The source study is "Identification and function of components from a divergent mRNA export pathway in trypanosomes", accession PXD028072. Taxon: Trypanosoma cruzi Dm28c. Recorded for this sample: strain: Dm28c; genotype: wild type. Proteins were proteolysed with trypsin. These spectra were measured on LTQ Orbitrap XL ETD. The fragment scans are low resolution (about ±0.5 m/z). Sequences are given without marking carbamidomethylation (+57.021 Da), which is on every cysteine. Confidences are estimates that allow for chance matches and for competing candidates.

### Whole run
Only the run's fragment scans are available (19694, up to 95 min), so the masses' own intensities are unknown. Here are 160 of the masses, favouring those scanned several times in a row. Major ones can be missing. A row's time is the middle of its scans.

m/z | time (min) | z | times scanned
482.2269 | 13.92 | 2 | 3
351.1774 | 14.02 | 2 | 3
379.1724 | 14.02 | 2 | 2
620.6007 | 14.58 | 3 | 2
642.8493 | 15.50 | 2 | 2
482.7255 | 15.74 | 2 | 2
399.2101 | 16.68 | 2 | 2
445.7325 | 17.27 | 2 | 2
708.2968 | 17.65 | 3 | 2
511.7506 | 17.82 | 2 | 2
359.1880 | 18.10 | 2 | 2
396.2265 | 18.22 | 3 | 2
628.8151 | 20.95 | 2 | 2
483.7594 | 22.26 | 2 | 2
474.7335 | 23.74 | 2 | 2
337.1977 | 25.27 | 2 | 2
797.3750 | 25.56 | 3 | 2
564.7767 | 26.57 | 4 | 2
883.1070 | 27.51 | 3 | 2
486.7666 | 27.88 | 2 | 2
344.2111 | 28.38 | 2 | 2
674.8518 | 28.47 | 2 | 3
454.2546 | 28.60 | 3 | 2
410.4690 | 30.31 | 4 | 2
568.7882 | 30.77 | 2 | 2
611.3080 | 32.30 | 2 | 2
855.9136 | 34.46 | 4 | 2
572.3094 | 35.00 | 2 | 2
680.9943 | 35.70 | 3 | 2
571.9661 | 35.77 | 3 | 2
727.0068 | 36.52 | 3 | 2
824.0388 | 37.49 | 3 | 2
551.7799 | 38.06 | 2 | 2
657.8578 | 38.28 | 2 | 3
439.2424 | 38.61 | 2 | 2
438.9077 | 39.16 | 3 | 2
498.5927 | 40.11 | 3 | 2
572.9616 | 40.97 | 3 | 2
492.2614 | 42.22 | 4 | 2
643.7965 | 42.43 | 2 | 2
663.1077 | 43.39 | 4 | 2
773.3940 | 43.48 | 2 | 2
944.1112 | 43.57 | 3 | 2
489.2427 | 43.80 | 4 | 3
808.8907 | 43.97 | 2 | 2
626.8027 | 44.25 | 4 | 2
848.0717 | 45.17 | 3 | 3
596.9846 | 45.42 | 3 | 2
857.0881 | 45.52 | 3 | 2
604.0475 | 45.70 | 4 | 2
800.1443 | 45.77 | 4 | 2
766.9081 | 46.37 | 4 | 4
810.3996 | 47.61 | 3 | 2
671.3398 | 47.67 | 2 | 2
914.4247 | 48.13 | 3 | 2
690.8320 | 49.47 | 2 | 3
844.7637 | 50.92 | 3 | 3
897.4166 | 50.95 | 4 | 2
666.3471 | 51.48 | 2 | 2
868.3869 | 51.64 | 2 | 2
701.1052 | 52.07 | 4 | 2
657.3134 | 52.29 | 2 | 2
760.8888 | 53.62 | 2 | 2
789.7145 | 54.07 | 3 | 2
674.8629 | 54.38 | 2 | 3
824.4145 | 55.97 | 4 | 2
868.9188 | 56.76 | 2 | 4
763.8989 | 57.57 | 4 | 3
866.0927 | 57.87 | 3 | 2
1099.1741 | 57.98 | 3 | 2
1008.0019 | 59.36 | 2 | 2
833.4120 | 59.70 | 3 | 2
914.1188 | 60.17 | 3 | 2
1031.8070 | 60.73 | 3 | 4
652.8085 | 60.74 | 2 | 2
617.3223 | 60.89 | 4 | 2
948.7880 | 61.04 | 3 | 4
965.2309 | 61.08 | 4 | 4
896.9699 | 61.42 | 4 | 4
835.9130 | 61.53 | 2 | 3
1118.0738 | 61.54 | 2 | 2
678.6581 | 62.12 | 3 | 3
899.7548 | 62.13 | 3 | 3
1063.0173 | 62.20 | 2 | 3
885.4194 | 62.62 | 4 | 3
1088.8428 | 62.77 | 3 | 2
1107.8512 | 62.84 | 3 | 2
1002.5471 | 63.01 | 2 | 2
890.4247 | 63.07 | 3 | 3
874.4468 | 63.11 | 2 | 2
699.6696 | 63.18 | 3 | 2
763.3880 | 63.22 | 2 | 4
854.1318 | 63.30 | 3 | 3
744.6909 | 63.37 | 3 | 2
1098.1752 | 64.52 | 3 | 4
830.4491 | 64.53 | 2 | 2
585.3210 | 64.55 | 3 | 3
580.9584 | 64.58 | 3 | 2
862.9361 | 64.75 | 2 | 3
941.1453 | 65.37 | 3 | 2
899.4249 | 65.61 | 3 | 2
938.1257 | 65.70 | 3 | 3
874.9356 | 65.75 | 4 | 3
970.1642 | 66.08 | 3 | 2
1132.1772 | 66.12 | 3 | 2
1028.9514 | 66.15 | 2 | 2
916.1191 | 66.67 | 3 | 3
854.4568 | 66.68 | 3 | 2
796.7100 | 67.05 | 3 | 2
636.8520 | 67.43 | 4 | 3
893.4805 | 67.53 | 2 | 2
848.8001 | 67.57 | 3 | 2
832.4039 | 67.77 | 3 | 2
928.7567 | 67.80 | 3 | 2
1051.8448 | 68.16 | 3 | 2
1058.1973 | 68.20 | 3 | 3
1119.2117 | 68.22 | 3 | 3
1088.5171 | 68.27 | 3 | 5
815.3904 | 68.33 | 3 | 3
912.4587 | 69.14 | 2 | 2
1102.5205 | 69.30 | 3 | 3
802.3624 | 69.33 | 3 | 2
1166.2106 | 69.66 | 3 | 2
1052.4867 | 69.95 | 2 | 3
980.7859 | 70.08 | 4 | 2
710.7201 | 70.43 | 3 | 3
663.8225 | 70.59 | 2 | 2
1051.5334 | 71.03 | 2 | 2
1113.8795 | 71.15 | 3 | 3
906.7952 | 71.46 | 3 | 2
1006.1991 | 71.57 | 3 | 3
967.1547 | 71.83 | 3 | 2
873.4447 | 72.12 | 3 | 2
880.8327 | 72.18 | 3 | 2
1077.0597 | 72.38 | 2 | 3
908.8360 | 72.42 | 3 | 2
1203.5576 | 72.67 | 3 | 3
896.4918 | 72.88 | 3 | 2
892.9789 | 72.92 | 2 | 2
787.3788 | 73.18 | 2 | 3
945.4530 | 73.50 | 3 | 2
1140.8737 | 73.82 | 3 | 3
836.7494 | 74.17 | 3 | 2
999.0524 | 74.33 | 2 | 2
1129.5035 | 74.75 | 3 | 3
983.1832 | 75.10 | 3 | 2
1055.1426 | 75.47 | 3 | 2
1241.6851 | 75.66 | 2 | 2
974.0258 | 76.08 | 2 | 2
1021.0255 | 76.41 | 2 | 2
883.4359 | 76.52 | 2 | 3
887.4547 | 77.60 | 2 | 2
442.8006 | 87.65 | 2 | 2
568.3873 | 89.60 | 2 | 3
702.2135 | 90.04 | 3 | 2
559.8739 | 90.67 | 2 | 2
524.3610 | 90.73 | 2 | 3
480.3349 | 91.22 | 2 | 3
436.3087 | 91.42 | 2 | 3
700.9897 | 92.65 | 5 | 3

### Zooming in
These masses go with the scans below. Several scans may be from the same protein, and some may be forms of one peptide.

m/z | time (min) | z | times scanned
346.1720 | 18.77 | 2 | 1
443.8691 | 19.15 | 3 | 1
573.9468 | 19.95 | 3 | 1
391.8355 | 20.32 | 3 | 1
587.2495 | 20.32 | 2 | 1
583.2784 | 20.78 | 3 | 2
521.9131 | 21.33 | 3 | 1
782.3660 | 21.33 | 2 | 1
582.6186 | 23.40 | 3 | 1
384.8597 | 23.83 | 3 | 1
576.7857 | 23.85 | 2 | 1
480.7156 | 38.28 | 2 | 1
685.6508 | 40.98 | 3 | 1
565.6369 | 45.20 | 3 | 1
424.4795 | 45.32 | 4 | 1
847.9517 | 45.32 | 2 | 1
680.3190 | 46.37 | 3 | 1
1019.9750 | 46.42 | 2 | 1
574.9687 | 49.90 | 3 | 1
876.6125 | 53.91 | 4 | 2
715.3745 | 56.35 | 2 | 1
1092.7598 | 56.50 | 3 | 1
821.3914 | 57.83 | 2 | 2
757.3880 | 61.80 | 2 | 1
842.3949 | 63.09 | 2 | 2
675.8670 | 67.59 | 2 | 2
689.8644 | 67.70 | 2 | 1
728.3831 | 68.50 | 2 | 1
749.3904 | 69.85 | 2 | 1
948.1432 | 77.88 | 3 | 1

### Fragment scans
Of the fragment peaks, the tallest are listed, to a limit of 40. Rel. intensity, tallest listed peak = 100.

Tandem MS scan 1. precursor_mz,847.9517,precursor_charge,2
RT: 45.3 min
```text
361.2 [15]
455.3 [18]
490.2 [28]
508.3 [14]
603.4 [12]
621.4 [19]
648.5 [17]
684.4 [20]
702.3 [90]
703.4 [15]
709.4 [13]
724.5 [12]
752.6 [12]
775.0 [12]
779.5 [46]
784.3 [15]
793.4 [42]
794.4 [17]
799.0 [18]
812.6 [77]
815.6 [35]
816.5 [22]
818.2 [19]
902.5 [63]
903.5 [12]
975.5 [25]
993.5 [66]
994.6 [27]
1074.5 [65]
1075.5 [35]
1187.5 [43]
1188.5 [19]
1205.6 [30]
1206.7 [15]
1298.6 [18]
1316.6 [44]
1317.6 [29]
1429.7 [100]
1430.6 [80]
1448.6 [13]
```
Top hit: HKIELGDSLPDLETK
Assignment confidence: near certain
Source protein: Methyltransferase (C4B63_101g10, A0A2V2USR8)
Annotated peaks: b3-H2O 361.2, y4 or b4-H2O 490.2, b4 508.3, b5-H2O or b11 2+ 603.4, b5 621.4, y6-H2O 684.4, y6 702.3, y6 isotope 703.4, b13 2+ 724.5, b14 2+ 775.0, y14 2+ 779.5, b7 793.4, b7 isotope 794.4, y7 815.6, y7 isotope 816.5, y8 902.5, y8 isotope 903.5, b9-H2O 975.5, b9 993.5, b9 isotope 994.6, y10 1074.5, y10 isotope 1075.5, y11 1187.5, b11 1205.6, b11 isotope 1206.7, y12-H2O 1298.6, y12 1316.6, y12 isotope 1317.6, y13 1429.7, y13 isotope 1430.6

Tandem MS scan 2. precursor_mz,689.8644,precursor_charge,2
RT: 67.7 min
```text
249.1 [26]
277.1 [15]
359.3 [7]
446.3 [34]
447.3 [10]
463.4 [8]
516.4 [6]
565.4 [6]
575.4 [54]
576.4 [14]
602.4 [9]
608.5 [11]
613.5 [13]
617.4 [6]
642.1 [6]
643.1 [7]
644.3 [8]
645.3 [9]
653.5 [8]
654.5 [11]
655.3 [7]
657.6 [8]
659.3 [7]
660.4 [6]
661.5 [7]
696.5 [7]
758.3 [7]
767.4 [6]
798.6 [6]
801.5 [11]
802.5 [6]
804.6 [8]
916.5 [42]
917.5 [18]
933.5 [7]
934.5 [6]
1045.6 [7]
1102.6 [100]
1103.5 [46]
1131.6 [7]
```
Top hit: YLGES(+27.99)LLESLAR
Assignment confidence: very likely
Source protein: Methyltransferase (C4B63_101g10, A0A2V2USR8)
Annotated peaks: a2 249.1, b2 277.1, y3 359.3, y4 446.3, y4 isotope 447.3, b4 463.4, y5 575.4, y5 isotope 576.4, y11 2+ 608.5, y7 801.5, y7 isotope 802.5, b7 804.6, y8 916.5, y8 isotope 917.5, b8 933.5, y9 1045.6, y10 1102.6, y10 isotope 1103.5

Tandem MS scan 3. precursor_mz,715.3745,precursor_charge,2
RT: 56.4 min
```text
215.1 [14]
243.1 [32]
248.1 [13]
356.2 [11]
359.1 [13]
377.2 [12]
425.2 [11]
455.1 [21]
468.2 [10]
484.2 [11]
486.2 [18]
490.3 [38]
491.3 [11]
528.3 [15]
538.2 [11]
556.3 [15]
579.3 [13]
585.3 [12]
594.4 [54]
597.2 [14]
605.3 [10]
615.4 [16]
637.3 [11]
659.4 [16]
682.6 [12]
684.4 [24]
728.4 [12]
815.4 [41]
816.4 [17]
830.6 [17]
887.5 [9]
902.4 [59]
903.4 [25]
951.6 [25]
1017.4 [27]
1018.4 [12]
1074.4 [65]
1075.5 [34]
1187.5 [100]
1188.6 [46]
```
Relative to scan 1, the neutral mass is about 265.15 Da lighter. The peaks in common include scan 1's y7, y8, y10 and y11. Moved by the same mass: that scan's b4 to 243.1 (b2 here), b5 to 356.2 (b3 here), b7 to 528.3 (b5 here), b9 to 728.4 (b7 here).
Top hit: IELGDSLPDLETK
Assignment confidence: near certain
Source protein: Methyltransferase (C4B63_101g10, A0A2V2USR8)
Annotated peaks: a2 215.1, b2 243.1, y2 248.1, b3 356.2, y3-H2O 359.1, y3 377.2, y4 490.3, y4 isotope 491.3, b5 528.3, y10 2+ 538.2, y11-H2O 2+ 585.3, y11 2+ 594.4, b6-H2O 597.2, y5 605.3, b6 615.4, b7 728.4, y7 815.4, y7 isotope 816.4, y8 902.4, y8 isotope 903.4, y9 1017.4, y9 isotope 1018.4, y10 1074.4, y10 isotope 1075.5, y11 1187.5, y11 isotope 1188.6

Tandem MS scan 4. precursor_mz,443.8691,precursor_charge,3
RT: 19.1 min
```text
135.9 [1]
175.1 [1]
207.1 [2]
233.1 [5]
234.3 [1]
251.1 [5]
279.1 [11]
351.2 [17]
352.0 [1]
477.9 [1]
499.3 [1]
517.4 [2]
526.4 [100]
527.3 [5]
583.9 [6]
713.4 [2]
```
Top hit: YDPNNEEHRR
Assignment confidence: near certain
Source protein: Methyltransferase (C4B63_101g10, A0A2V2USR8)
Annotated peaks: a2 251.1, b2 279.1, y8 3+ 351.2, y8-H2O 2+ 517.4, y8 2+ 526.4, y9 2+ 583.9

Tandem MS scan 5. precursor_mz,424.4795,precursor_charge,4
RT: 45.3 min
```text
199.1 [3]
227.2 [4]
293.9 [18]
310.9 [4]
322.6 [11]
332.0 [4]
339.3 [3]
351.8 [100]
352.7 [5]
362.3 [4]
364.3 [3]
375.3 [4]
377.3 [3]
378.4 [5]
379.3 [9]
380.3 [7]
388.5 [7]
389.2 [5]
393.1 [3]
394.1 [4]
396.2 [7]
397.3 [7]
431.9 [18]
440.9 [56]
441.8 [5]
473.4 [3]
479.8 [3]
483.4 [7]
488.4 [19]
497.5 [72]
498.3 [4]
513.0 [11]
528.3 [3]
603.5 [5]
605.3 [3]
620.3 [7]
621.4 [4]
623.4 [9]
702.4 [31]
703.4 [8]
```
Top hit: HKIELGDSLPDLETK
Assignment confidence: near certain
Source protein: Methyltransferase (C4B63_101g10, A0A2V2USR8)
Annotated peaks: y6 2+ 351.8, y3 377.3, b3 379.3, b8-H2O 2+ 431.9, b8 2+ 440.9, b9-H2O 2+ 488.4, b9 2+ 497.5, y5 605.3, y6 702.4, y6 isotope 703.4

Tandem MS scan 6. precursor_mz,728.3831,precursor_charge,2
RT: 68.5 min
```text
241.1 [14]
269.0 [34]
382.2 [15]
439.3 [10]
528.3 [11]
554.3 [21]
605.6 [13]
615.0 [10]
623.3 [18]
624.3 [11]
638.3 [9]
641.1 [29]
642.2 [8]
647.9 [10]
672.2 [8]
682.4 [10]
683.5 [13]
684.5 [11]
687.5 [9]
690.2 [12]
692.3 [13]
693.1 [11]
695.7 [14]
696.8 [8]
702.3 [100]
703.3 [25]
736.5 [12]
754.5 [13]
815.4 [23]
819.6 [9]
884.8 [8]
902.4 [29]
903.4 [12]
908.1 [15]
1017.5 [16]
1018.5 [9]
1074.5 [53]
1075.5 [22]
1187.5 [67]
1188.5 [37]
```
Against scan 3, the neutral mass is about 26.02 Da heavier. The peaks in common include that scan's y7, y8, y9, y10 and y11. Moved by the same mass: scan 3's b2 to 269.0, b3 to 382.2, b5 to 554.3, b7 to 754.5.
Top hit: (+26.02)-IELGDSLPDLETK
Assignment confidence: likely
Source protein: Methyltransferase (C4B63_101g10, A0A2V2USR8), if the peptide is right
Annotated peaks: a2 241.1, b2 269.0, b3 382.2, b4 439.3, b5 554.3, b6-H2O 623.3, y6 702.3, y6 isotope 703.3, b7 754.5, y7 815.4, y8 902.4, y8 isotope 903.4, y9 1017.5, y9 isotope 1018.5, y10 1074.5, y10 isotope 1075.5, y11 1187.5, y11 isotope 1188.5

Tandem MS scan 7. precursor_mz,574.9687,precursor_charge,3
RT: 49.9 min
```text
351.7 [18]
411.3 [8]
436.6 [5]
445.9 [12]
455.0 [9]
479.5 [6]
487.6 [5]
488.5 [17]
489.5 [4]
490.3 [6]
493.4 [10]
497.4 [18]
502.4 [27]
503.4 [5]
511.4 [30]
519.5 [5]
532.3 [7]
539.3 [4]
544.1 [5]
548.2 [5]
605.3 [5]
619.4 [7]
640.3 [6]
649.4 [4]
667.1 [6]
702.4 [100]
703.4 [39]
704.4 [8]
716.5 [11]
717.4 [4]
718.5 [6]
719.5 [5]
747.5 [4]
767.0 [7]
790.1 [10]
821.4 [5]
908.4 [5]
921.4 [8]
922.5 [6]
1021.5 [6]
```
Top hit: (+27.99)-HKIELGDSLPDLETK
Assignment confidence: long shot
Source protein: Methyltransferase (C4B63_101g10, A0A2V2USR8), if the peptide is right
Annotated peaks: y6 2+ 351.7, b7 2+ 411.3, b8-H2O 2+ 445.9, b8 2+ 455.0, y4 490.3, b9-H2O 2+ 502.4, b9 2+ 511.4, y5 605.3, b5 649.4, y6 702.4, y6 isotope 703.4, b7 821.4, b8 908.4, b9 1021.5

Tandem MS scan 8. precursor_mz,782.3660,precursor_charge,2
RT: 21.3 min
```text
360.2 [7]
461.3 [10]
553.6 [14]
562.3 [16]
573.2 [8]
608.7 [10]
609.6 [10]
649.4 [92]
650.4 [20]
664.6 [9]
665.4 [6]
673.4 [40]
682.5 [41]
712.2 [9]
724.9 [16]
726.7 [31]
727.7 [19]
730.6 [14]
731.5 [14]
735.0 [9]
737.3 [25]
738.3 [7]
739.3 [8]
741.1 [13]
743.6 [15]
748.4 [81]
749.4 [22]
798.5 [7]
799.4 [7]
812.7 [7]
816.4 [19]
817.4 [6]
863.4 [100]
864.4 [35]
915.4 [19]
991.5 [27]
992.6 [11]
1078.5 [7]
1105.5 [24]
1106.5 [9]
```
Top hit: AEEENKDVSTTANR
Assignment confidence: near certain
Source protein: Methyltransferase (C4B63_101g10, A0A2V2USR8)
Annotated peaks: y3 360.2, y4 461.3, y5 562.3, b5 573.2, y6 649.4, y6 isotope 650.4, y12-H2O 2+ or a6 673.4, y12 2+ 682.5, y7 748.4, y7 isotope 749.4, b7-H2O 798.5, b7 816.4, b7 isotope 817.4, y8 863.4, y8 isotope 864.4, b8 915.4, y9 991.5, y9 isotope 992.6, y10 1105.5, y10 isotope 1106.5

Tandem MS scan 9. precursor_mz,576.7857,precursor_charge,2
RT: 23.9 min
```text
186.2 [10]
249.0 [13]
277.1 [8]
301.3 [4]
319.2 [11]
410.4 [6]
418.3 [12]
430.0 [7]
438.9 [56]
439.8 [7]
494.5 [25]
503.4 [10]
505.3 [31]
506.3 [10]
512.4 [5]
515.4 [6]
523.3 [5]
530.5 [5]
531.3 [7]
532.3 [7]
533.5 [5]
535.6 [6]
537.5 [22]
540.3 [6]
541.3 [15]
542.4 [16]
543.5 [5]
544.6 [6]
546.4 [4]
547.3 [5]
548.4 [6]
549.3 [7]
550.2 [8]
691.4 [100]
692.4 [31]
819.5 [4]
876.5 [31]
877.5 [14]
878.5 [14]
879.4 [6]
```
Top hit: FEGKDASVSGR
Assignment confidence: near certain
Source protein: Methyltransferase (C4B63_101g10, A0A2V2USR8)
Annotated peaks: a2 249.0, b2 277.1, y3-H2O 301.3, y3 319.2, y8 2+ 410.4, y4 418.3, y9 2+ 438.9, y10-H2O 2+ 494.5, y10 2+ 503.4, y5 505.3, y5 isotope 506.3, a5 549.3, y7 691.4, y7 isotope 692.4, y8 819.5, y9 876.5, y9 isotope 877.5

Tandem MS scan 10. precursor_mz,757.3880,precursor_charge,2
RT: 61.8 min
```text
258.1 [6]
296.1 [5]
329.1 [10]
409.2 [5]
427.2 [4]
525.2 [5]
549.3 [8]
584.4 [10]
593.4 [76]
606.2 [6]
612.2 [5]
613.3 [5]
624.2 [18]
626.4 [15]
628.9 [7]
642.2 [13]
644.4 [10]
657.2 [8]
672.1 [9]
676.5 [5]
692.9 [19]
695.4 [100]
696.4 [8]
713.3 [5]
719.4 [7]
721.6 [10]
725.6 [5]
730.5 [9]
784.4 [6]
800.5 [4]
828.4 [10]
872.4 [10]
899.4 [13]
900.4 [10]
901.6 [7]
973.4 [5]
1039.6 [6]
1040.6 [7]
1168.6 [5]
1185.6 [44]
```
Top hit: (+42.01)-SAGAPDTLPLNLM(+15.99)R
Assignment confidence: near certain
Source protein: Methyltransferase (C4B63_101g10, A0A2V2USR8)
Annotated peaks: b3 258.1, b4 329.1, b5-NH3 409.2, y4 549.3, y10-H2O 2+ 584.4, y10 2+ 593.4, b7-H2O 624.2, y11 2+ 628.9, b7 642.2, y5-H2O 644.4, y12 2+ 657.2, y13 2+ 692.9, y7 872.4, y8 973.4, y10-NH3 1168.6, y10 1185.6

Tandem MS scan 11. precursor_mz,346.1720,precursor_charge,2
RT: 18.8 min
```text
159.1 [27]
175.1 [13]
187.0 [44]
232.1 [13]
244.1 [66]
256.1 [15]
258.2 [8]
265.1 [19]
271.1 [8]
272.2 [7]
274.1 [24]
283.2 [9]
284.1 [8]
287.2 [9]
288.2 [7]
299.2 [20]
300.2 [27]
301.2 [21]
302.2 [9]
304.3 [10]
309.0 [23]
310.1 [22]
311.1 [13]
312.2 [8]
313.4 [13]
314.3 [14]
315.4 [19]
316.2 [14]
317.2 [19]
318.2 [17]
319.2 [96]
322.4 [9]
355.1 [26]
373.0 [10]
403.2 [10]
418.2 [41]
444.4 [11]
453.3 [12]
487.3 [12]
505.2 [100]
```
Against scan 9, the neutral mass is about 461.23 Da lighter. Shared peaks include scan 9's y3, y4 and y5.
Top hit: DASVSGR
Assignment confidence: near certain
Source protein: Methyltransferase (C4B63_101g10, A0A2V2USR8)
Annotated peaks: a2 159.1, y1 175.1, b2 187.0, y2 232.1, b3-H2O 256.1, b3 274.1, y3 319.2, b4-H2O 355.1, y4 418.2, y5-H2O 487.3, y5 505.2

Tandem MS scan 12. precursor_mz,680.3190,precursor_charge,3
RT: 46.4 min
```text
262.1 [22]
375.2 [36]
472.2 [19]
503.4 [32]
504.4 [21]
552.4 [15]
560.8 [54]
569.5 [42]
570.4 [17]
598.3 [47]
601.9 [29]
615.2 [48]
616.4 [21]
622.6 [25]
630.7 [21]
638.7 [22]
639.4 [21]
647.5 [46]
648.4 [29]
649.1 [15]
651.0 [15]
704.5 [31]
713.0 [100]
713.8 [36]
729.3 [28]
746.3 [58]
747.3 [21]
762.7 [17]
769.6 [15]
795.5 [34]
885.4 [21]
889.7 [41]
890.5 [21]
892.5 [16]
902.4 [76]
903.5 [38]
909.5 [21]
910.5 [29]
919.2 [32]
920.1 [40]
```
Top hit: LAGCNVMGVNNNEYQISR
Assignment confidence: near certain
Source protein: Methyltransferase (C4B63_101g10, A0A2V2USR8)
Annotated peaks: y2 262.1, y3 375.2, y4 503.4, y9 2+ 569.5, b6 615.2, y11 2+ 647.5, y12 2+ 713.0, b7-NH3 729.3, b7 746.3, b7 isotope 747.3, y13 2+ 762.7, y6 795.5, b9-NH3 885.4, b16 2+ 889.7, y15-H2O 2+ 890.5, y7-NH3 892.5, b9 902.4, b9 isotope 903.5, y7 909.5

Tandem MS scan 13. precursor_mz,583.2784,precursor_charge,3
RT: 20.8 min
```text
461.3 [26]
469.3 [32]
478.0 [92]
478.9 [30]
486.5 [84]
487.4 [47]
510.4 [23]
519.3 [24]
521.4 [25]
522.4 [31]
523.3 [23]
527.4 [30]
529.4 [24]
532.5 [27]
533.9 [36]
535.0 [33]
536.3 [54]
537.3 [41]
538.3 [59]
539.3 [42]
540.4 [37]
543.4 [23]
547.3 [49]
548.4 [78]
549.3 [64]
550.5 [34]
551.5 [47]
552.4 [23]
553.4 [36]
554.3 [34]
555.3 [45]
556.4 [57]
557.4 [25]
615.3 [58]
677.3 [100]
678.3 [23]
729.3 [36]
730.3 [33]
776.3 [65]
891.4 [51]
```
Top hit: RAEEENKDVS(+27.99)TTANR
Assignment confidence: toss-up
Lower-ranked matches: RAEEENKDVST(+27.99)TANR - long shot
Localization is not certain.
Source protein: Methyltransferase (C4B63_101g10, A0A2V2USR8)
Annotated peaks (first sequence): y4 461.3, y9 2+ 510.4, b9 2+ 536.3, b5 615.3, y6 677.3, y6 isotope 678.3, b6 729.3, y7 776.3, y8 891.4

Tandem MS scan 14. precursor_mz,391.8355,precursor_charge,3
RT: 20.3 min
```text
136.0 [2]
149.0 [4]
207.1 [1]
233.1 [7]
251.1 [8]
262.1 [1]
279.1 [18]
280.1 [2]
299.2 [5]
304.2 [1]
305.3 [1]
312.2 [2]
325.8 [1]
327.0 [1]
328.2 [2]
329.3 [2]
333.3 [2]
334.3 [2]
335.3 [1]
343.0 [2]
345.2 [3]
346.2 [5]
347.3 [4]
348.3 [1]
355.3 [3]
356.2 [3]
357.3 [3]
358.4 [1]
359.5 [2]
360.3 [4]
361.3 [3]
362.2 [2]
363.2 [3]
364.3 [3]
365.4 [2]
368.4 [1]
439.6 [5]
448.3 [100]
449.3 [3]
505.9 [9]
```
Against scan 4, this peptide measures about 156.10 Da lighter. The peaks in common include scan 4's b2. Shifted by that mass, divided by the ion's charge: that scan's y8 2+ to 448.3 (y7 2+ here), y9 2+ to 505.9 (y8 2+ here).
Top hit: YDPNNEEHR
Assignment confidence: very likely
Source protein: Methyltransferase (C4B63_101g10, A0A2V2USR8)
Annotated peaks: a2 251.1, b2 279.1, y2 312.2, y7 2+ 448.3, y8 2+ 505.9

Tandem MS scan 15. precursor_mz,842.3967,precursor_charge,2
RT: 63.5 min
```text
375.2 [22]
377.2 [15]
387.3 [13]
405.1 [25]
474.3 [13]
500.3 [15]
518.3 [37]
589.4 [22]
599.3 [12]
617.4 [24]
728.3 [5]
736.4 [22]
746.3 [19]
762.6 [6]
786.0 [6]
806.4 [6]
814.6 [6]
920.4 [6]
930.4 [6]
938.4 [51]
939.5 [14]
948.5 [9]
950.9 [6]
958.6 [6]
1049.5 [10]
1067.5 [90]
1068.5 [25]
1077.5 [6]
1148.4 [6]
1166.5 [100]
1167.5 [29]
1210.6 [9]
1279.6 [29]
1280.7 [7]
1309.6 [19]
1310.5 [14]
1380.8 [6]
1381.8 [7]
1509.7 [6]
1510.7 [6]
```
Top hit: (+42.01)-ASGFIVEDSFDVAER
Assignment confidence: very likely
Source protein: Methyltransferase (C4B63_101g10, A0A2V2USR8)
Annotated peaks: y3 375.2, a4 377.2, b4-H2O 387.3, b4 405.1, y4 474.3, b5-H2O 500.3, b5 518.3, y5 or a6 589.4, b6-H2O 599.3, b6 617.4, b7-H2O 728.3, y6 736.4, b7 746.3, y14 2+ 786.0, y7-NH3 806.4, y8-H2O 920.4, b9-H2O 930.4, y8 938.4, y8 isotope 939.5, b9 948.5, y9-H2O 1049.5, y9 1067.5, y9 isotope 1068.5, b10-H2O 1077.5, y10-H2O 1148.4, y10 1166.5, y10 isotope 1167.5, b11 1210.6, y11 1279.6, y11 isotope 1280.7, b12 1309.6, b12 isotope 1310.5, b13 1380.8, b14 1509.7, b14 isotope 1510.7

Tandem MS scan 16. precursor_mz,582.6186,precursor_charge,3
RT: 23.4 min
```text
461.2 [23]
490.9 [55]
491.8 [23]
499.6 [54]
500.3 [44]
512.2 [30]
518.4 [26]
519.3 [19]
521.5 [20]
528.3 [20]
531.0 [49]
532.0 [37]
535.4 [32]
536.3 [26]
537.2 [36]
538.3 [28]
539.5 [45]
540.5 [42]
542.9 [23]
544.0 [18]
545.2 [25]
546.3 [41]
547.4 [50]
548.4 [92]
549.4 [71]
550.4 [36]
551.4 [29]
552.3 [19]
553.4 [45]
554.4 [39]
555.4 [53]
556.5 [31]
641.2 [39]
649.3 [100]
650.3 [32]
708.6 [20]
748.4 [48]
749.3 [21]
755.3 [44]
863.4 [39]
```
Relative to scan 8, this peptide measures about 182.12 Da heavier. Recurring here: that scan's y4, y6, y7 and y8. Moved by the same mass: scan 8's b5 to 755.3 (b6 here).
Top hit: (+26.02)-RAEEENKDVSTTANR
Assignment confidence: likely
Source protein: Methyltransferase (C4B63_101g10, A0A2V2USR8), if the peptide is right
Annotated peaks: y4 461.2, b4 512.2, y10 2+ 553.4, b5 641.2, y6 649.3, y6 isotope 650.3, y7 748.4, y7 isotope 749.3, b6 755.3, y8 863.4

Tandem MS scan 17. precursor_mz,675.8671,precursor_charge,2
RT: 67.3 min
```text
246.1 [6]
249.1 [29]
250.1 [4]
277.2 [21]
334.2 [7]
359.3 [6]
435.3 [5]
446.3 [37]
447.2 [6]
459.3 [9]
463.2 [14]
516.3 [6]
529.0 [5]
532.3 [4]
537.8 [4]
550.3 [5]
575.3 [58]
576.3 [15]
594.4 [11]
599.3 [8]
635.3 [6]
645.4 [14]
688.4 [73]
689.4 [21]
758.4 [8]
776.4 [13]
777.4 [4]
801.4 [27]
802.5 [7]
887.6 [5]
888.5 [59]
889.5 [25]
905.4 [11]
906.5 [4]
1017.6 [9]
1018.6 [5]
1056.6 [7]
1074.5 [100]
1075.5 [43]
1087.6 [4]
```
Against scan 2, the neutral mass is about 27.99 Da lighter. The peaks in common include that scan's b2, b4, y3, y4, y5 and y7. Shifted by that mass: scan 2's b7 to 776.4, b8 to 905.4, y8 to 888.5, y9 to 1017.6, y10 to 1074.5.
Top hit: YLGESLLESLAR
Assignment confidence: near certain
Source protein: Methyltransferase (C4B63_101g10, A0A2V2USR8)
Annotated peaks: y2 246.1, a2 249.1, b2 277.2, b3 334.2, y3 359.3, a4 435.3, y4 446.3, y4 isotope 447.2, b4 463.2, b5-H2O 532.3, y10 2+ 537.8, b5 550.3, y5 575.3, y5 isotope 576.3, y11 2+ 594.4, a6 635.3, b6-H2O 645.4, y6 688.4, y6 isotope 689.4, b7-H2O 758.4, b7 776.4, b7 isotope 777.4, y7 801.4, y7 isotope 802.5, b8-H2O 887.6, y8 888.5, y8 isotope 889.5, b8 905.4, b8 isotope 906.5, y9 1017.6, y9 isotope 1018.6, y10-H2O 1056.6, y10 1074.5, y10 isotope 1075.5, b10-H2O 1087.6

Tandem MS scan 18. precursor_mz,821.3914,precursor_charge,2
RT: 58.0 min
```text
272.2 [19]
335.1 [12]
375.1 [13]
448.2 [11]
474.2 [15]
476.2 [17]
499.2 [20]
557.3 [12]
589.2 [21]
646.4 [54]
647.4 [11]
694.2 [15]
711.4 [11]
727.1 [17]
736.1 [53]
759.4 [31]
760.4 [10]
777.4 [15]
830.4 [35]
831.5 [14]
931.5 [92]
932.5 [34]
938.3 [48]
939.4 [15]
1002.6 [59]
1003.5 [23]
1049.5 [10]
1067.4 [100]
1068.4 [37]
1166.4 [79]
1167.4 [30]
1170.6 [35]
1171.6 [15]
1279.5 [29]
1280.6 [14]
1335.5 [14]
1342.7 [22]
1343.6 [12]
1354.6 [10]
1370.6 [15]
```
Against scan 15, this peptide measures about 42.01 Da lighter. Shared peaks include scan 15's y3, y4, y6, y8, y9, y10 and y11. Moved by the same mass: that scan's b5 to 476.2.
Top hit: ASGFIVEDSFDVAER
Assignment confidence: near certain
Source protein: Methyltransferase (C4B63_101g10, A0A2V2USR8)
Annotated peaks: a4 335.1, y3 375.1, a5 448.2, y4 474.2, b5 476.2, b6-H2O 557.3, y5 589.2, y6 736.1, y8 938.3, y8 isotope 939.4, y9 1067.4, y9 isotope 1068.4, y10 1166.4, y10 isotope 1167.4, y11 1279.5, y11 isotope 1280.6

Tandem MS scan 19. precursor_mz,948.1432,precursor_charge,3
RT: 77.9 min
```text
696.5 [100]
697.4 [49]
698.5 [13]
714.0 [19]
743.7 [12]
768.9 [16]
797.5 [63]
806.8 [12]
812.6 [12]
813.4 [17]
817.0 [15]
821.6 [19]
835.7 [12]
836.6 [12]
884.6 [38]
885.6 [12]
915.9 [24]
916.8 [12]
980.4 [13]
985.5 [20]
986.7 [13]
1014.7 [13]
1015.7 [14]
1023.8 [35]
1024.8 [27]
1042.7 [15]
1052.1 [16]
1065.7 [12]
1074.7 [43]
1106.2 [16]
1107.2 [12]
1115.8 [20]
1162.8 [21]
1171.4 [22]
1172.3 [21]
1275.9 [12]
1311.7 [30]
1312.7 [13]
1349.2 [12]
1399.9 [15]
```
Top hit: GAEILEEAATNLVSGGESGIFTPSFFAK
Assignment confidence: very likely
Source protein: a variant or close relative of Methyltransferase (C4B63_101g10, A0A2V2USR8)
Annotated peaks: y6 696.5, y6 isotope 697.4, y7 797.5, b17-H2O 2+ 812.6, b8 813.4, b17 2+ 821.6, b19-H2O 2+ or b9 884.6, y19 2+ 980.4, b10 985.5, b10 isotope 986.7, b21-H2O 2+ 1014.7, y20 2+ 1015.7, b21 2+ 1023.8, y22 2+ 1115.8, b13 1311.7

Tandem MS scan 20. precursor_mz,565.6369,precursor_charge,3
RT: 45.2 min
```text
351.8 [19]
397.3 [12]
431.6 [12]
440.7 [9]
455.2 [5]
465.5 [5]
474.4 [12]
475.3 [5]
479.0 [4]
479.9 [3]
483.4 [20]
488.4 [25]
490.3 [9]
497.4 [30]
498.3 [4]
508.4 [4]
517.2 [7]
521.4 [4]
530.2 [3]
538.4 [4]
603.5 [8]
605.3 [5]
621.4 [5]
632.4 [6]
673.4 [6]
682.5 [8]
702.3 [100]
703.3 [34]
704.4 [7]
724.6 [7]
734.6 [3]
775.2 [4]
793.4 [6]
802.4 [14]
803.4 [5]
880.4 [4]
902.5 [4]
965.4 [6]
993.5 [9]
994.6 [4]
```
Same neutral mass as scan 1, at another charge and at about the same time. The peaks in common include scan 1's b4, b5, b7, b9, b13 2+, y6 and y8.
Top hit: HKIELGDSLPDLETK
Assignment confidence: near certain
Source protein: Methyltransferase (C4B63_101g10, A0A2V2USR8)
Annotated peaks: y6 2+ 351.8, b7 2+ 397.3, b8 2+ 440.7, b13 3+ 483.4, b9-H2O 2+ 488.4, y4 490.3, b9 2+ 497.4, b4 508.4, y5 605.3, b5 621.4, y6 702.3, y6 isotope 703.3, b13 2+ 724.6, b7 793.4, b8 880.4, y8 902.5, b9 993.5, b9 isotope 994.6

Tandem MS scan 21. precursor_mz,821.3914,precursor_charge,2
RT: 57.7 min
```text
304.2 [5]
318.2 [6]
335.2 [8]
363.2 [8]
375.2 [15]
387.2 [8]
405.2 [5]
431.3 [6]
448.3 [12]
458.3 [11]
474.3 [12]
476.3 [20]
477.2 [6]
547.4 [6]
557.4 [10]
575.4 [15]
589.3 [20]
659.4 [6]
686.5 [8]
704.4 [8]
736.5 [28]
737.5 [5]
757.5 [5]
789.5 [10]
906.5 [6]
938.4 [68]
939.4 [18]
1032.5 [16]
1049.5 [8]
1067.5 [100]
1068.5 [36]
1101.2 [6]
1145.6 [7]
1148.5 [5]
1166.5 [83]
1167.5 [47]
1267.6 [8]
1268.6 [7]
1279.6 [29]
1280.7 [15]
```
Same precursor as scan 18 and at about the same time. The peaks in common include scan 18's y3, y4, y5, y6, y8, y9, y10 and y11.
Top hit: ASGFIVEDSFDVAER
Assignment confidence: near certain
Source protein: Methyltransferase (C4B63_101g10, A0A2V2USR8)
Annotated peaks: y2 304.2, a4 335.2, b4 363.2, y3 375.2, a5 448.3, b5-H2O 458.3, y4 474.3, b5 476.3, b5 isotope 477.2, a6 547.4, b6-H2O 557.4, b6 575.4, y5 589.3, b7-H2O 686.5, b7 704.4, y6 736.5, y6 isotope 737.5, b9 906.5, y8 938.4, y8 isotope 939.4, y9-H2O 1049.5, y9 1067.5, y9 isotope 1068.5, y10-H2O 1148.5, y10 1166.5, y10 isotope 1167.5, b12 1267.6, b12 isotope 1268.6, y11 1279.6, y11 isotope 1280.7

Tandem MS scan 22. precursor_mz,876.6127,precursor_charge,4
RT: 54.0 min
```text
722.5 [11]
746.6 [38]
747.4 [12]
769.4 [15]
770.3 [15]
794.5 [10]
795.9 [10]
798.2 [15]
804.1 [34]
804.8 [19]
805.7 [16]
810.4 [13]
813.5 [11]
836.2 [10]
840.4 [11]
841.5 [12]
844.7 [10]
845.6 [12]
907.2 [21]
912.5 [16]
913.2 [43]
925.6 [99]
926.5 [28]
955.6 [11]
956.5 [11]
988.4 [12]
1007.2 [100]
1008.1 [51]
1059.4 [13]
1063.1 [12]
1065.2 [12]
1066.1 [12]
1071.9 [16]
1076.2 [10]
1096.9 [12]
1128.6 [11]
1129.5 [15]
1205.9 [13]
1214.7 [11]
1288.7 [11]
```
Top hit: TDFCNMCFGDNEYDGAYAIEATCHATDKVK
Assignment confidence: very likely
Source protein: Methyltransferase (C4B63_101g10, A0A2V2USR8)
Annotated peaks: y7 798.2, y14 2+ or y22-H2O 3+ 804.1, y17 2+ 925.6, y18 2+ 1007.2, y9 1059.4, y19 2+ 1071.9, b8 1076.2, y20 2+ 1128.6, y22 2+ 1214.7

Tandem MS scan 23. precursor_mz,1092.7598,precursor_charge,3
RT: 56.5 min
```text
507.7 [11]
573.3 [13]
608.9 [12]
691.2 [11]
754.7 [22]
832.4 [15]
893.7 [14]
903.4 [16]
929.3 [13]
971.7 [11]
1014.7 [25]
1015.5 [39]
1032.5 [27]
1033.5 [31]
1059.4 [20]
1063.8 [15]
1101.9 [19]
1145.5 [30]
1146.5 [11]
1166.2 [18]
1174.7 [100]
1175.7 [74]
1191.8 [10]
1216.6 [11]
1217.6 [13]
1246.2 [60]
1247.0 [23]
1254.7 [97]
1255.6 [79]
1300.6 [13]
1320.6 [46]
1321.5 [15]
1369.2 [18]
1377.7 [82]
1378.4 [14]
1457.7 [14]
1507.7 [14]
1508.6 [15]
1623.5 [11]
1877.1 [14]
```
Top hit: TDFCNMCFGDNEYDGAYAIEATCHATDK
Assignment confidence: very likely
Source protein: Methyltransferase (C4B63_101g10, A0A2V2USR8)
Annotated peaks: y10 2+ 573.3, y11 2+ 608.9, y14 2+ 754.7, y7 832.4, y16 2+ 893.7, y8 903.4, b7 929.3, y25 3+ 971.7, y18 2+ or y26-H2O 3+ 1014.7, y9 1032.5, b8-NH3 or y27 3+ 1059.4, y10 1145.5, y10 isotope 1146.5, y21 2+ 1174.7, y11 1216.6, y22 2+ 1254.7, b25 2+ 1457.7, y14 1507.7

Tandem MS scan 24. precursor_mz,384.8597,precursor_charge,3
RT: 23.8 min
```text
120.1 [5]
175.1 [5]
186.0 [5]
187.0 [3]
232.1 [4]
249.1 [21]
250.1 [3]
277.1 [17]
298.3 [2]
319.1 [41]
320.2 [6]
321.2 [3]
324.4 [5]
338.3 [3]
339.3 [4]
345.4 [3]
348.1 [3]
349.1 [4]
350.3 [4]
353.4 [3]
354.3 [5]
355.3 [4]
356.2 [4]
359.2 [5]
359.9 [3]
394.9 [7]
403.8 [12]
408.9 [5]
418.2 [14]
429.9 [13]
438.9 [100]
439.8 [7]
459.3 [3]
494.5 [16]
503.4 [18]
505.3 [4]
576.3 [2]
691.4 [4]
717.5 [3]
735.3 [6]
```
Same neutral mass as scan 9, at another charge and at about the same time. The peaks in common include that scan's b2, y3, y5, y7, y9 2+ and y10 2+.
Top hit: FEGKDASVSGR
Assignment confidence: near certain
Source protein: Methyltransferase (C4B63_101g10, A0A2V2USR8)
Annotated peaks: y1 175.1, y2 232.1, a2 249.1, b2 277.1, y3 319.1, y4 or b8 2+ 418.2, y9-H2O 2+ 429.9, y9 2+ 438.9, y10-H2O 2+ 494.5, y10 2+ 503.4, y5 505.3, y6 576.3, y7 691.4, b7 735.3

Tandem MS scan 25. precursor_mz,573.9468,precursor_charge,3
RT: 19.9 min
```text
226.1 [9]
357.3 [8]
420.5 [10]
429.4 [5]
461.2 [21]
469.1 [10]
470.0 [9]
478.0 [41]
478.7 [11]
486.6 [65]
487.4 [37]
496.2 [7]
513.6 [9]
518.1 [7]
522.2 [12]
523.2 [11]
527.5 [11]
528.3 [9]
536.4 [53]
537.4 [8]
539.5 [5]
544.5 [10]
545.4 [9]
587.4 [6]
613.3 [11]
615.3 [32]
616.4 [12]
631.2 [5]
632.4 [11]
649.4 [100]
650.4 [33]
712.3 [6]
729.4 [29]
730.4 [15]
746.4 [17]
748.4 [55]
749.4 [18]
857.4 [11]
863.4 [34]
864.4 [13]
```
Against scan 8, the neutral mass is about 156.10 Da heavier. Recurring here: that scan's y4, y6, y7 and y8. Shifted by that mass: that scan's b5 to 729.4 (b6 here).
Top hit: RAEEENKDVSTTANR
Assignment confidence: near certain
Source protein: Methyltransferase (C4B63_101g10, A0A2V2USR8)
Annotated peaks: b3 357.3, b7 2+ 429.4, y4 461.2, b13 3+ or b8-H2O 2+ 478.0, b8 2+ 486.6, y9 2+ 496.2, y14 3+ 522.2, b9-H2O 2+ 527.5, b9 2+ 536.4, a5 587.4, b5 615.3, b5 isotope 616.4, y6-H2O 631.2, y6 649.4, y6 isotope 650.4, b6-NH3 712.3, b6 729.4, b6 isotope 730.4, y7 748.4, y7 isotope 749.4, b7 857.4, y8 863.4, y8 isotope 864.4

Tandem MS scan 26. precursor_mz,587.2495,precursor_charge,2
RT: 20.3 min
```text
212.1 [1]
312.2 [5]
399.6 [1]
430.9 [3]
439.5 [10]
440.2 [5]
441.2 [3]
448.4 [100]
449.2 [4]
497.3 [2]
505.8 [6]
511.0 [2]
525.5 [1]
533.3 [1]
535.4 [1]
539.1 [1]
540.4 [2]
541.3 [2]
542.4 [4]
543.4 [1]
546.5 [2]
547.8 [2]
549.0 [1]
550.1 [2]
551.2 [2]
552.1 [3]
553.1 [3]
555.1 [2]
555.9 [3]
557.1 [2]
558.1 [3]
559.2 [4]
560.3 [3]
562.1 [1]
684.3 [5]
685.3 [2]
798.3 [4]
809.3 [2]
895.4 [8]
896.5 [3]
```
The same neutral mass as scan 14, in a different charge state and at about the same time. Shared peaks include that scan's y2, y7 2+ and y8 2+.
Top hit: YDPNNEEHR
Assignment confidence: near certain
Source protein: Methyltransferase (C4B63_101g10, A0A2V2USR8)
Annotated peaks: y2 312.2, y7-H2O 2+ 439.5, y3 441.2, y7 2+ 448.4, y8 2+ 505.8, y5 684.3, y5 isotope 685.3, y6 798.3, y7 895.4, y7 isotope 896.5

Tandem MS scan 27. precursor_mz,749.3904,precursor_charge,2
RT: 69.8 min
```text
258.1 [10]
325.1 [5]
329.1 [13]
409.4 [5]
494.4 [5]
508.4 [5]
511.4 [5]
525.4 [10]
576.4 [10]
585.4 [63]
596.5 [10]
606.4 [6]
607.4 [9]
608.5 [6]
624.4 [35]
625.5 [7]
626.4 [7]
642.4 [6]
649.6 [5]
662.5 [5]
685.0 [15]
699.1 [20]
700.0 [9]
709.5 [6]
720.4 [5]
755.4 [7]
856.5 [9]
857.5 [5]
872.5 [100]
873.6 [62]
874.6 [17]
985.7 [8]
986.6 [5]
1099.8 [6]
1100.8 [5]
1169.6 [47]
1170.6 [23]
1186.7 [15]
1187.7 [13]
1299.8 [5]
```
Against scan 10, the neutral mass is about 16.00 Da lighter. The peaks in common include scan 10's b3, b4 and b7. Moved by the same mass, divided by the ion's charge: scan 10's y7 to 856.5, y10 to 1169.6, y10 2+ to 585.4, y12 2+ to 649.6, y13 2+ to 685.0.
Top hit: (+42.01)-SAGAPDTLPLNLMR
Assignment confidence: very likely
Source protein: Methyltransferase (C4B63_101g10, A0A2V2USR8)
Annotated peaks: b3 258.1, b4 329.1, y10-H2O 2+ 576.4, y10 2+ 585.4, b7-H2O 624.4, b7-H2O isotope 625.5, b7 642.4, y12 2+ 649.6, y13 2+ 685.0, b8 755.4, y7 856.5, y7 isotope 857.5, y10 1169.6, y10 isotope 1170.6

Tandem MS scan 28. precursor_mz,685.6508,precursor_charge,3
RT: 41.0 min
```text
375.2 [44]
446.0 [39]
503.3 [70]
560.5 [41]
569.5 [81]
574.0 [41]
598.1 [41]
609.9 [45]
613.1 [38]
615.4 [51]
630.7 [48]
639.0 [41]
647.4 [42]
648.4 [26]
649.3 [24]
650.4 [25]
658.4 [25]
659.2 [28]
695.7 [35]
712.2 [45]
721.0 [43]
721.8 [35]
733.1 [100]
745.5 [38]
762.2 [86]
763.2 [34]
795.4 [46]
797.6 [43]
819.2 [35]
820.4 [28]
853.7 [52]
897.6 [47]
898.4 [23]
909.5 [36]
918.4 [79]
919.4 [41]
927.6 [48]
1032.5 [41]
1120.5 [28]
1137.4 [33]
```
Relative to scan 12, the neutral mass is about 16.00 Da heavier. Shared peaks include that scan's b6, y3, y4, y6, y7, y9 2+ and y11 2+. Shifted by that mass, divided by the ion's charge: that scan's b9 to 918.4, b16 2+ to 897.6, y12 2+ to 721.0.
Top hit: LAGCNVM(+15.99)GVNNNEYQISR
Assignment confidence: near certain
Source protein: Methyltransferase (C4B63_101g10, A0A2V2USR8)
Annotated peaks: y3 375.2, y4 503.3, y9 2+ 569.5, b11 2+ 574.0, b6 615.4, b12 2+ 630.7, y11 2+ 647.4, b13 2+ 695.7, y12 2+ 721.0, y6 795.4, b16 2+ 897.6, y7 909.5, b9 918.4, b9 isotope 919.4, b10 1032.5, y9-NH3 1120.5, y9 1137.4

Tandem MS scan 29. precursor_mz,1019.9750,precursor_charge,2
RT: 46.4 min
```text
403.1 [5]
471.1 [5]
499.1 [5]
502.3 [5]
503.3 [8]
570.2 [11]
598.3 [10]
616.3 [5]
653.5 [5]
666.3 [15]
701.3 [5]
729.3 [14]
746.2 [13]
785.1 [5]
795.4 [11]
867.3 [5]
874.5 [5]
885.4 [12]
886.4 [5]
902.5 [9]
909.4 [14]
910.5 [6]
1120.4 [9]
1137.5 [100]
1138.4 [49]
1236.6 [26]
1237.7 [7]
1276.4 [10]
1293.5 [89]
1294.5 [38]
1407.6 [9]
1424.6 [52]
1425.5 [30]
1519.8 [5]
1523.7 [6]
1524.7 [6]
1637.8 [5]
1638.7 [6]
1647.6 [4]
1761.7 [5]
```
The same neutral mass as scan 12, in a different charge state and at about the same time. Recurring here: that scan's b7, b9, y4, y6 and y7.
Top hit: LAGCNVMGVNNNEYQISR
Assignment confidence: near certain
Source protein: Methyltransferase (C4B63_101g10, A0A2V2USR8)
Annotated peaks: b5-NH3 499.1, y4 503.3, b6-NH3 598.3, y5 666.3, b7-NH3 729.3, b7 746.2, y6 795.4, a9 874.5, b9-NH3 885.4, b9-NH3 isotope 886.4, b9 902.5, y7 909.4, y7 isotope 910.5, y9-NH3 1120.4, y9 1137.5, y9 isotope 1138.4, y10 1236.6, y10 isotope 1237.7, y11 1293.5, y11 isotope 1294.5, y12-NH3 1407.6, y12 1424.6, y12 isotope 1425.5, y13 1523.7, y13 isotope 1524.7, y14 1637.8, y14 isotope 1638.7, b15-NH3 1647.6

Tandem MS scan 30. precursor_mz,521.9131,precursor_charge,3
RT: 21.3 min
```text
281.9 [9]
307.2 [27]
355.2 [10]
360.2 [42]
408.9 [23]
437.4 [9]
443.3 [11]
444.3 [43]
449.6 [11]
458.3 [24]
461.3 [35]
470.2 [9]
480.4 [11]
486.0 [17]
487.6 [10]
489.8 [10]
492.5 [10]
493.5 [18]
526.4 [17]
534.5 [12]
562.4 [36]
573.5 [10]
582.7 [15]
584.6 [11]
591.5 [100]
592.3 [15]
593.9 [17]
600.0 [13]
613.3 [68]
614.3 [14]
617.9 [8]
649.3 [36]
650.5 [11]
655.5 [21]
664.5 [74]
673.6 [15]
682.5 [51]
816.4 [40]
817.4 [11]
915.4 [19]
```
The same neutral mass as scan 8, at another charge and at about the same time. Recurring here: that scan's b7, b8, y3, y4, y5, y6 and y12 2+.
Top hit: AEEENKDVSTTANR
Assignment confidence: near certain
Source protein: Methyltransferase (C4B63_101g10, A0A2V2USR8)
Annotated peaks: y5 2+ 281.9, y3 360.2, b7 2+ 408.9, y4-H2O 443.3, y4-NH3 444.3, b8 2+ 458.3, y4 461.3, y5 562.4, b11-H2O 2+ 593.9, y11 2+ 617.9, y6 649.3, y6 isotope 650.5, y12 2+ 682.5, b7 816.4, b7 isotope 817.4, b8 915.4

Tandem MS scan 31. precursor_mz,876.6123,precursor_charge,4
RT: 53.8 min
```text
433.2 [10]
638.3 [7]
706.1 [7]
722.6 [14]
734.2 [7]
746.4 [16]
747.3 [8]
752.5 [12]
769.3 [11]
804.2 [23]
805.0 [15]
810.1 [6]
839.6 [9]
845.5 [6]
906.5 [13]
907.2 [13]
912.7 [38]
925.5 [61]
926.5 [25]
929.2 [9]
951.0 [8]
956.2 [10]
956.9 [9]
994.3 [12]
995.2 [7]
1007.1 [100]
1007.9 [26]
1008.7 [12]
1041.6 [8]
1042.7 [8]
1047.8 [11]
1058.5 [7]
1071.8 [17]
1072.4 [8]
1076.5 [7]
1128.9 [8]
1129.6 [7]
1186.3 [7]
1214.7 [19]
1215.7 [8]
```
Same precursor as scan 22 and at about the same time. Recurring here: that scan's b8, y17 2+, y18 2+, y19 2+, y20 2+ and y22 2+.
Top hit: TDFCNMCFGDNEYDGAYAIEATCHATDKVK
Assignment confidence: very likely
Source protein: Methyltransferase (C4B63_101g10, A0A2V2USR8)
Annotated peaks: b5 638.3, y13 2+ 722.6, b12 2+ 746.4, b6 769.3, y14 2+ or y22-H2O 3+ 804.2, y22 3+ 810.1, y15 2+ 839.6, y24 3+ 912.7, y17 2+ 925.5, b7 929.2, y25 3+ 956.2, y26 3+ 994.3, y18 2+ 1007.1, y9-H2O 1041.6, y19 2+ 1071.8, b8 1076.5, y20 2+ 1128.9, y21 2+ 1186.3, y22 2+ 1214.7

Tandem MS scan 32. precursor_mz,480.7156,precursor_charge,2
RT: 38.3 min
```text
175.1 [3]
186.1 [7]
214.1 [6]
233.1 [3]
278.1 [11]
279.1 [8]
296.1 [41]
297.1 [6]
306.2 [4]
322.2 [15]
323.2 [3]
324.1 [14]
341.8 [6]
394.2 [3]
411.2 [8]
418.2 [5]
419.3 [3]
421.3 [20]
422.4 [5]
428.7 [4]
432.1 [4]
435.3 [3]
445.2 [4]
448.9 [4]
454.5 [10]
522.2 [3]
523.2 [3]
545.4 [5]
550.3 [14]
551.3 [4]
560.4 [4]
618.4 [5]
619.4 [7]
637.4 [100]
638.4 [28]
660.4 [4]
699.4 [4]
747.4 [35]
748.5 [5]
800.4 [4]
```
Top hit: CYSEVFR
Assignment confidence: near certain
Source protein: Methyltransferase (C4B63_101g10, A0A2V2USR8)
Annotated peaks: y1 175.1, a2 296.1, b2-H2O 306.2, y2 322.2, b2 324.1, b3 411.2, y3 421.3, y3 isotope 422.4, b4-H2O 522.2, y4 550.3, y4 isotope 551.3, y5-H2O 619.4, y5 637.4, y5 isotope 638.4, y6 800.4

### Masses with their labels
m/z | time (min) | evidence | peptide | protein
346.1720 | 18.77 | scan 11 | DASVSGR | Methyltransferase (A0A2V2USR8)
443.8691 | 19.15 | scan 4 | YDPNNEEHRR | Methyltransferase (A0A2V2USR8)
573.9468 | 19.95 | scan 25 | RAEEENKDVSTTANR | Methyltransferase (A0A2V2USR8)
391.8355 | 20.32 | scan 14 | YDPNNEEHR | Methyltransferase (A0A2V2USR8)
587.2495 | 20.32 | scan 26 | YDPNNEEHR | Methyltransferase (A0A2V2USR8)
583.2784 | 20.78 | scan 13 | RAEEENKDVS(+27.99)TTANR (site uncertain) | Methyltransferase (A0A2V2USR8)
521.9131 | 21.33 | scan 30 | AEEENKDVSTTANR | Methyltransferase (A0A2V2USR8)
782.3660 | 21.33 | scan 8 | AEEENKDVSTTANR | Methyltransferase (A0A2V2USR8)
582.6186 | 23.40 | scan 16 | (+26.02)-RAEEENKDVSTTANR (uncertain) | Methyltransferase (A0A2V2USR8), if the peptide is right
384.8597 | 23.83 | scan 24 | FEGKDASVSGR | Methyltransferase (A0A2V2USR8)
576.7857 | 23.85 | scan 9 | FEGKDASVSGR | Methyltransferase (A0A2V2USR8)
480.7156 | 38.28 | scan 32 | CYSEVFR | Methyltransferase (A0A2V2USR8)
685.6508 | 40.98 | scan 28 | LAGCNVM(+15.99)GVNNNEYQISR | Methyltransferase (A0A2V2USR8)
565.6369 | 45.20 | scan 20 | HKIELGDSLPDLETK | Methyltransferase (A0A2V2USR8)
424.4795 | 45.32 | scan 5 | HKIELGDSLPDLETK | Methyltransferase (A0A2V2USR8)
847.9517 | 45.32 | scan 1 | HKIELGDSLPDLETK | Methyltransferase (A0A2V2USR8)
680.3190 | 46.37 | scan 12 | LAGCNVMGVNNNEYQISR | Methyltransferase (A0A2V2USR8)
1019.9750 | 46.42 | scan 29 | LAGCNVMGVNNNEYQISR | Methyltransferase (A0A2V2USR8)
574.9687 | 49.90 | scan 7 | (+27.99)-HKIELGDSLPDLETK (only a guess) | Methyltransferase (A0A2V2USR8), if the peptide is right
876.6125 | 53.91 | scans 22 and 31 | TDFCNMCFGDNEYDGAYAIEATCHATDKVK | Methyltransferase (A0A2V2USR8)
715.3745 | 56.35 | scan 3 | IELGDSLPDLETK | Methyltransferase (A0A2V2USR8)
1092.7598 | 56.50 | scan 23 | TDFCNMCFGDNEYDGAYAIEATCHATDK | Methyltransferase (A0A2V2USR8)
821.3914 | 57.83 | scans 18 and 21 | ASGFIVEDSFDVAER | Methyltransferase (A0A2V2USR8)
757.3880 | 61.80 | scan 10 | (+42.01)-SAGAPDTLPLNLM(+15.99)R | Methyltransferase (A0A2V2USR8)
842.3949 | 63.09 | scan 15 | (+42.01)-ASGFIVEDSFDVAER | Methyltransferase (A0A2V2USR8)
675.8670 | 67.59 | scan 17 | YLGESLLESLAR | Methyltransferase (A0A2V2USR8)
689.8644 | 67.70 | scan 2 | YLGES(+27.99)LLESLAR | Methyltransferase (A0A2V2USR8)
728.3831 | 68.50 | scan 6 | (+26.02)-IELGDSLPDLETK (uncertain) | Methyltransferase (A0A2V2USR8), if the peptide is right
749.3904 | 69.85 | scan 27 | (+42.01)-SAGAPDTLPLNLMR | Methyltransferase (A0A2V2USR8)
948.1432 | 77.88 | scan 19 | GAEILEEAATNLVSGGESGIFTPSFFAK | a variant or close relative of Methyltransferase (A0A2V2USR8)

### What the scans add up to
- Scans 1, 2, 3, 4, 5, 8, 9, 10, 11, 12, 13, 14, 15, 17, 18, 19, 20, 21, 22, 23, 24, 25, 26, 27, 28, 29, 30, 31 and 32: 16 peptides of Methyltransferase (C4B63_101g10, A0A2V2USR8) or of its close relatives. Scans 6, 7 and 16 may belong here too.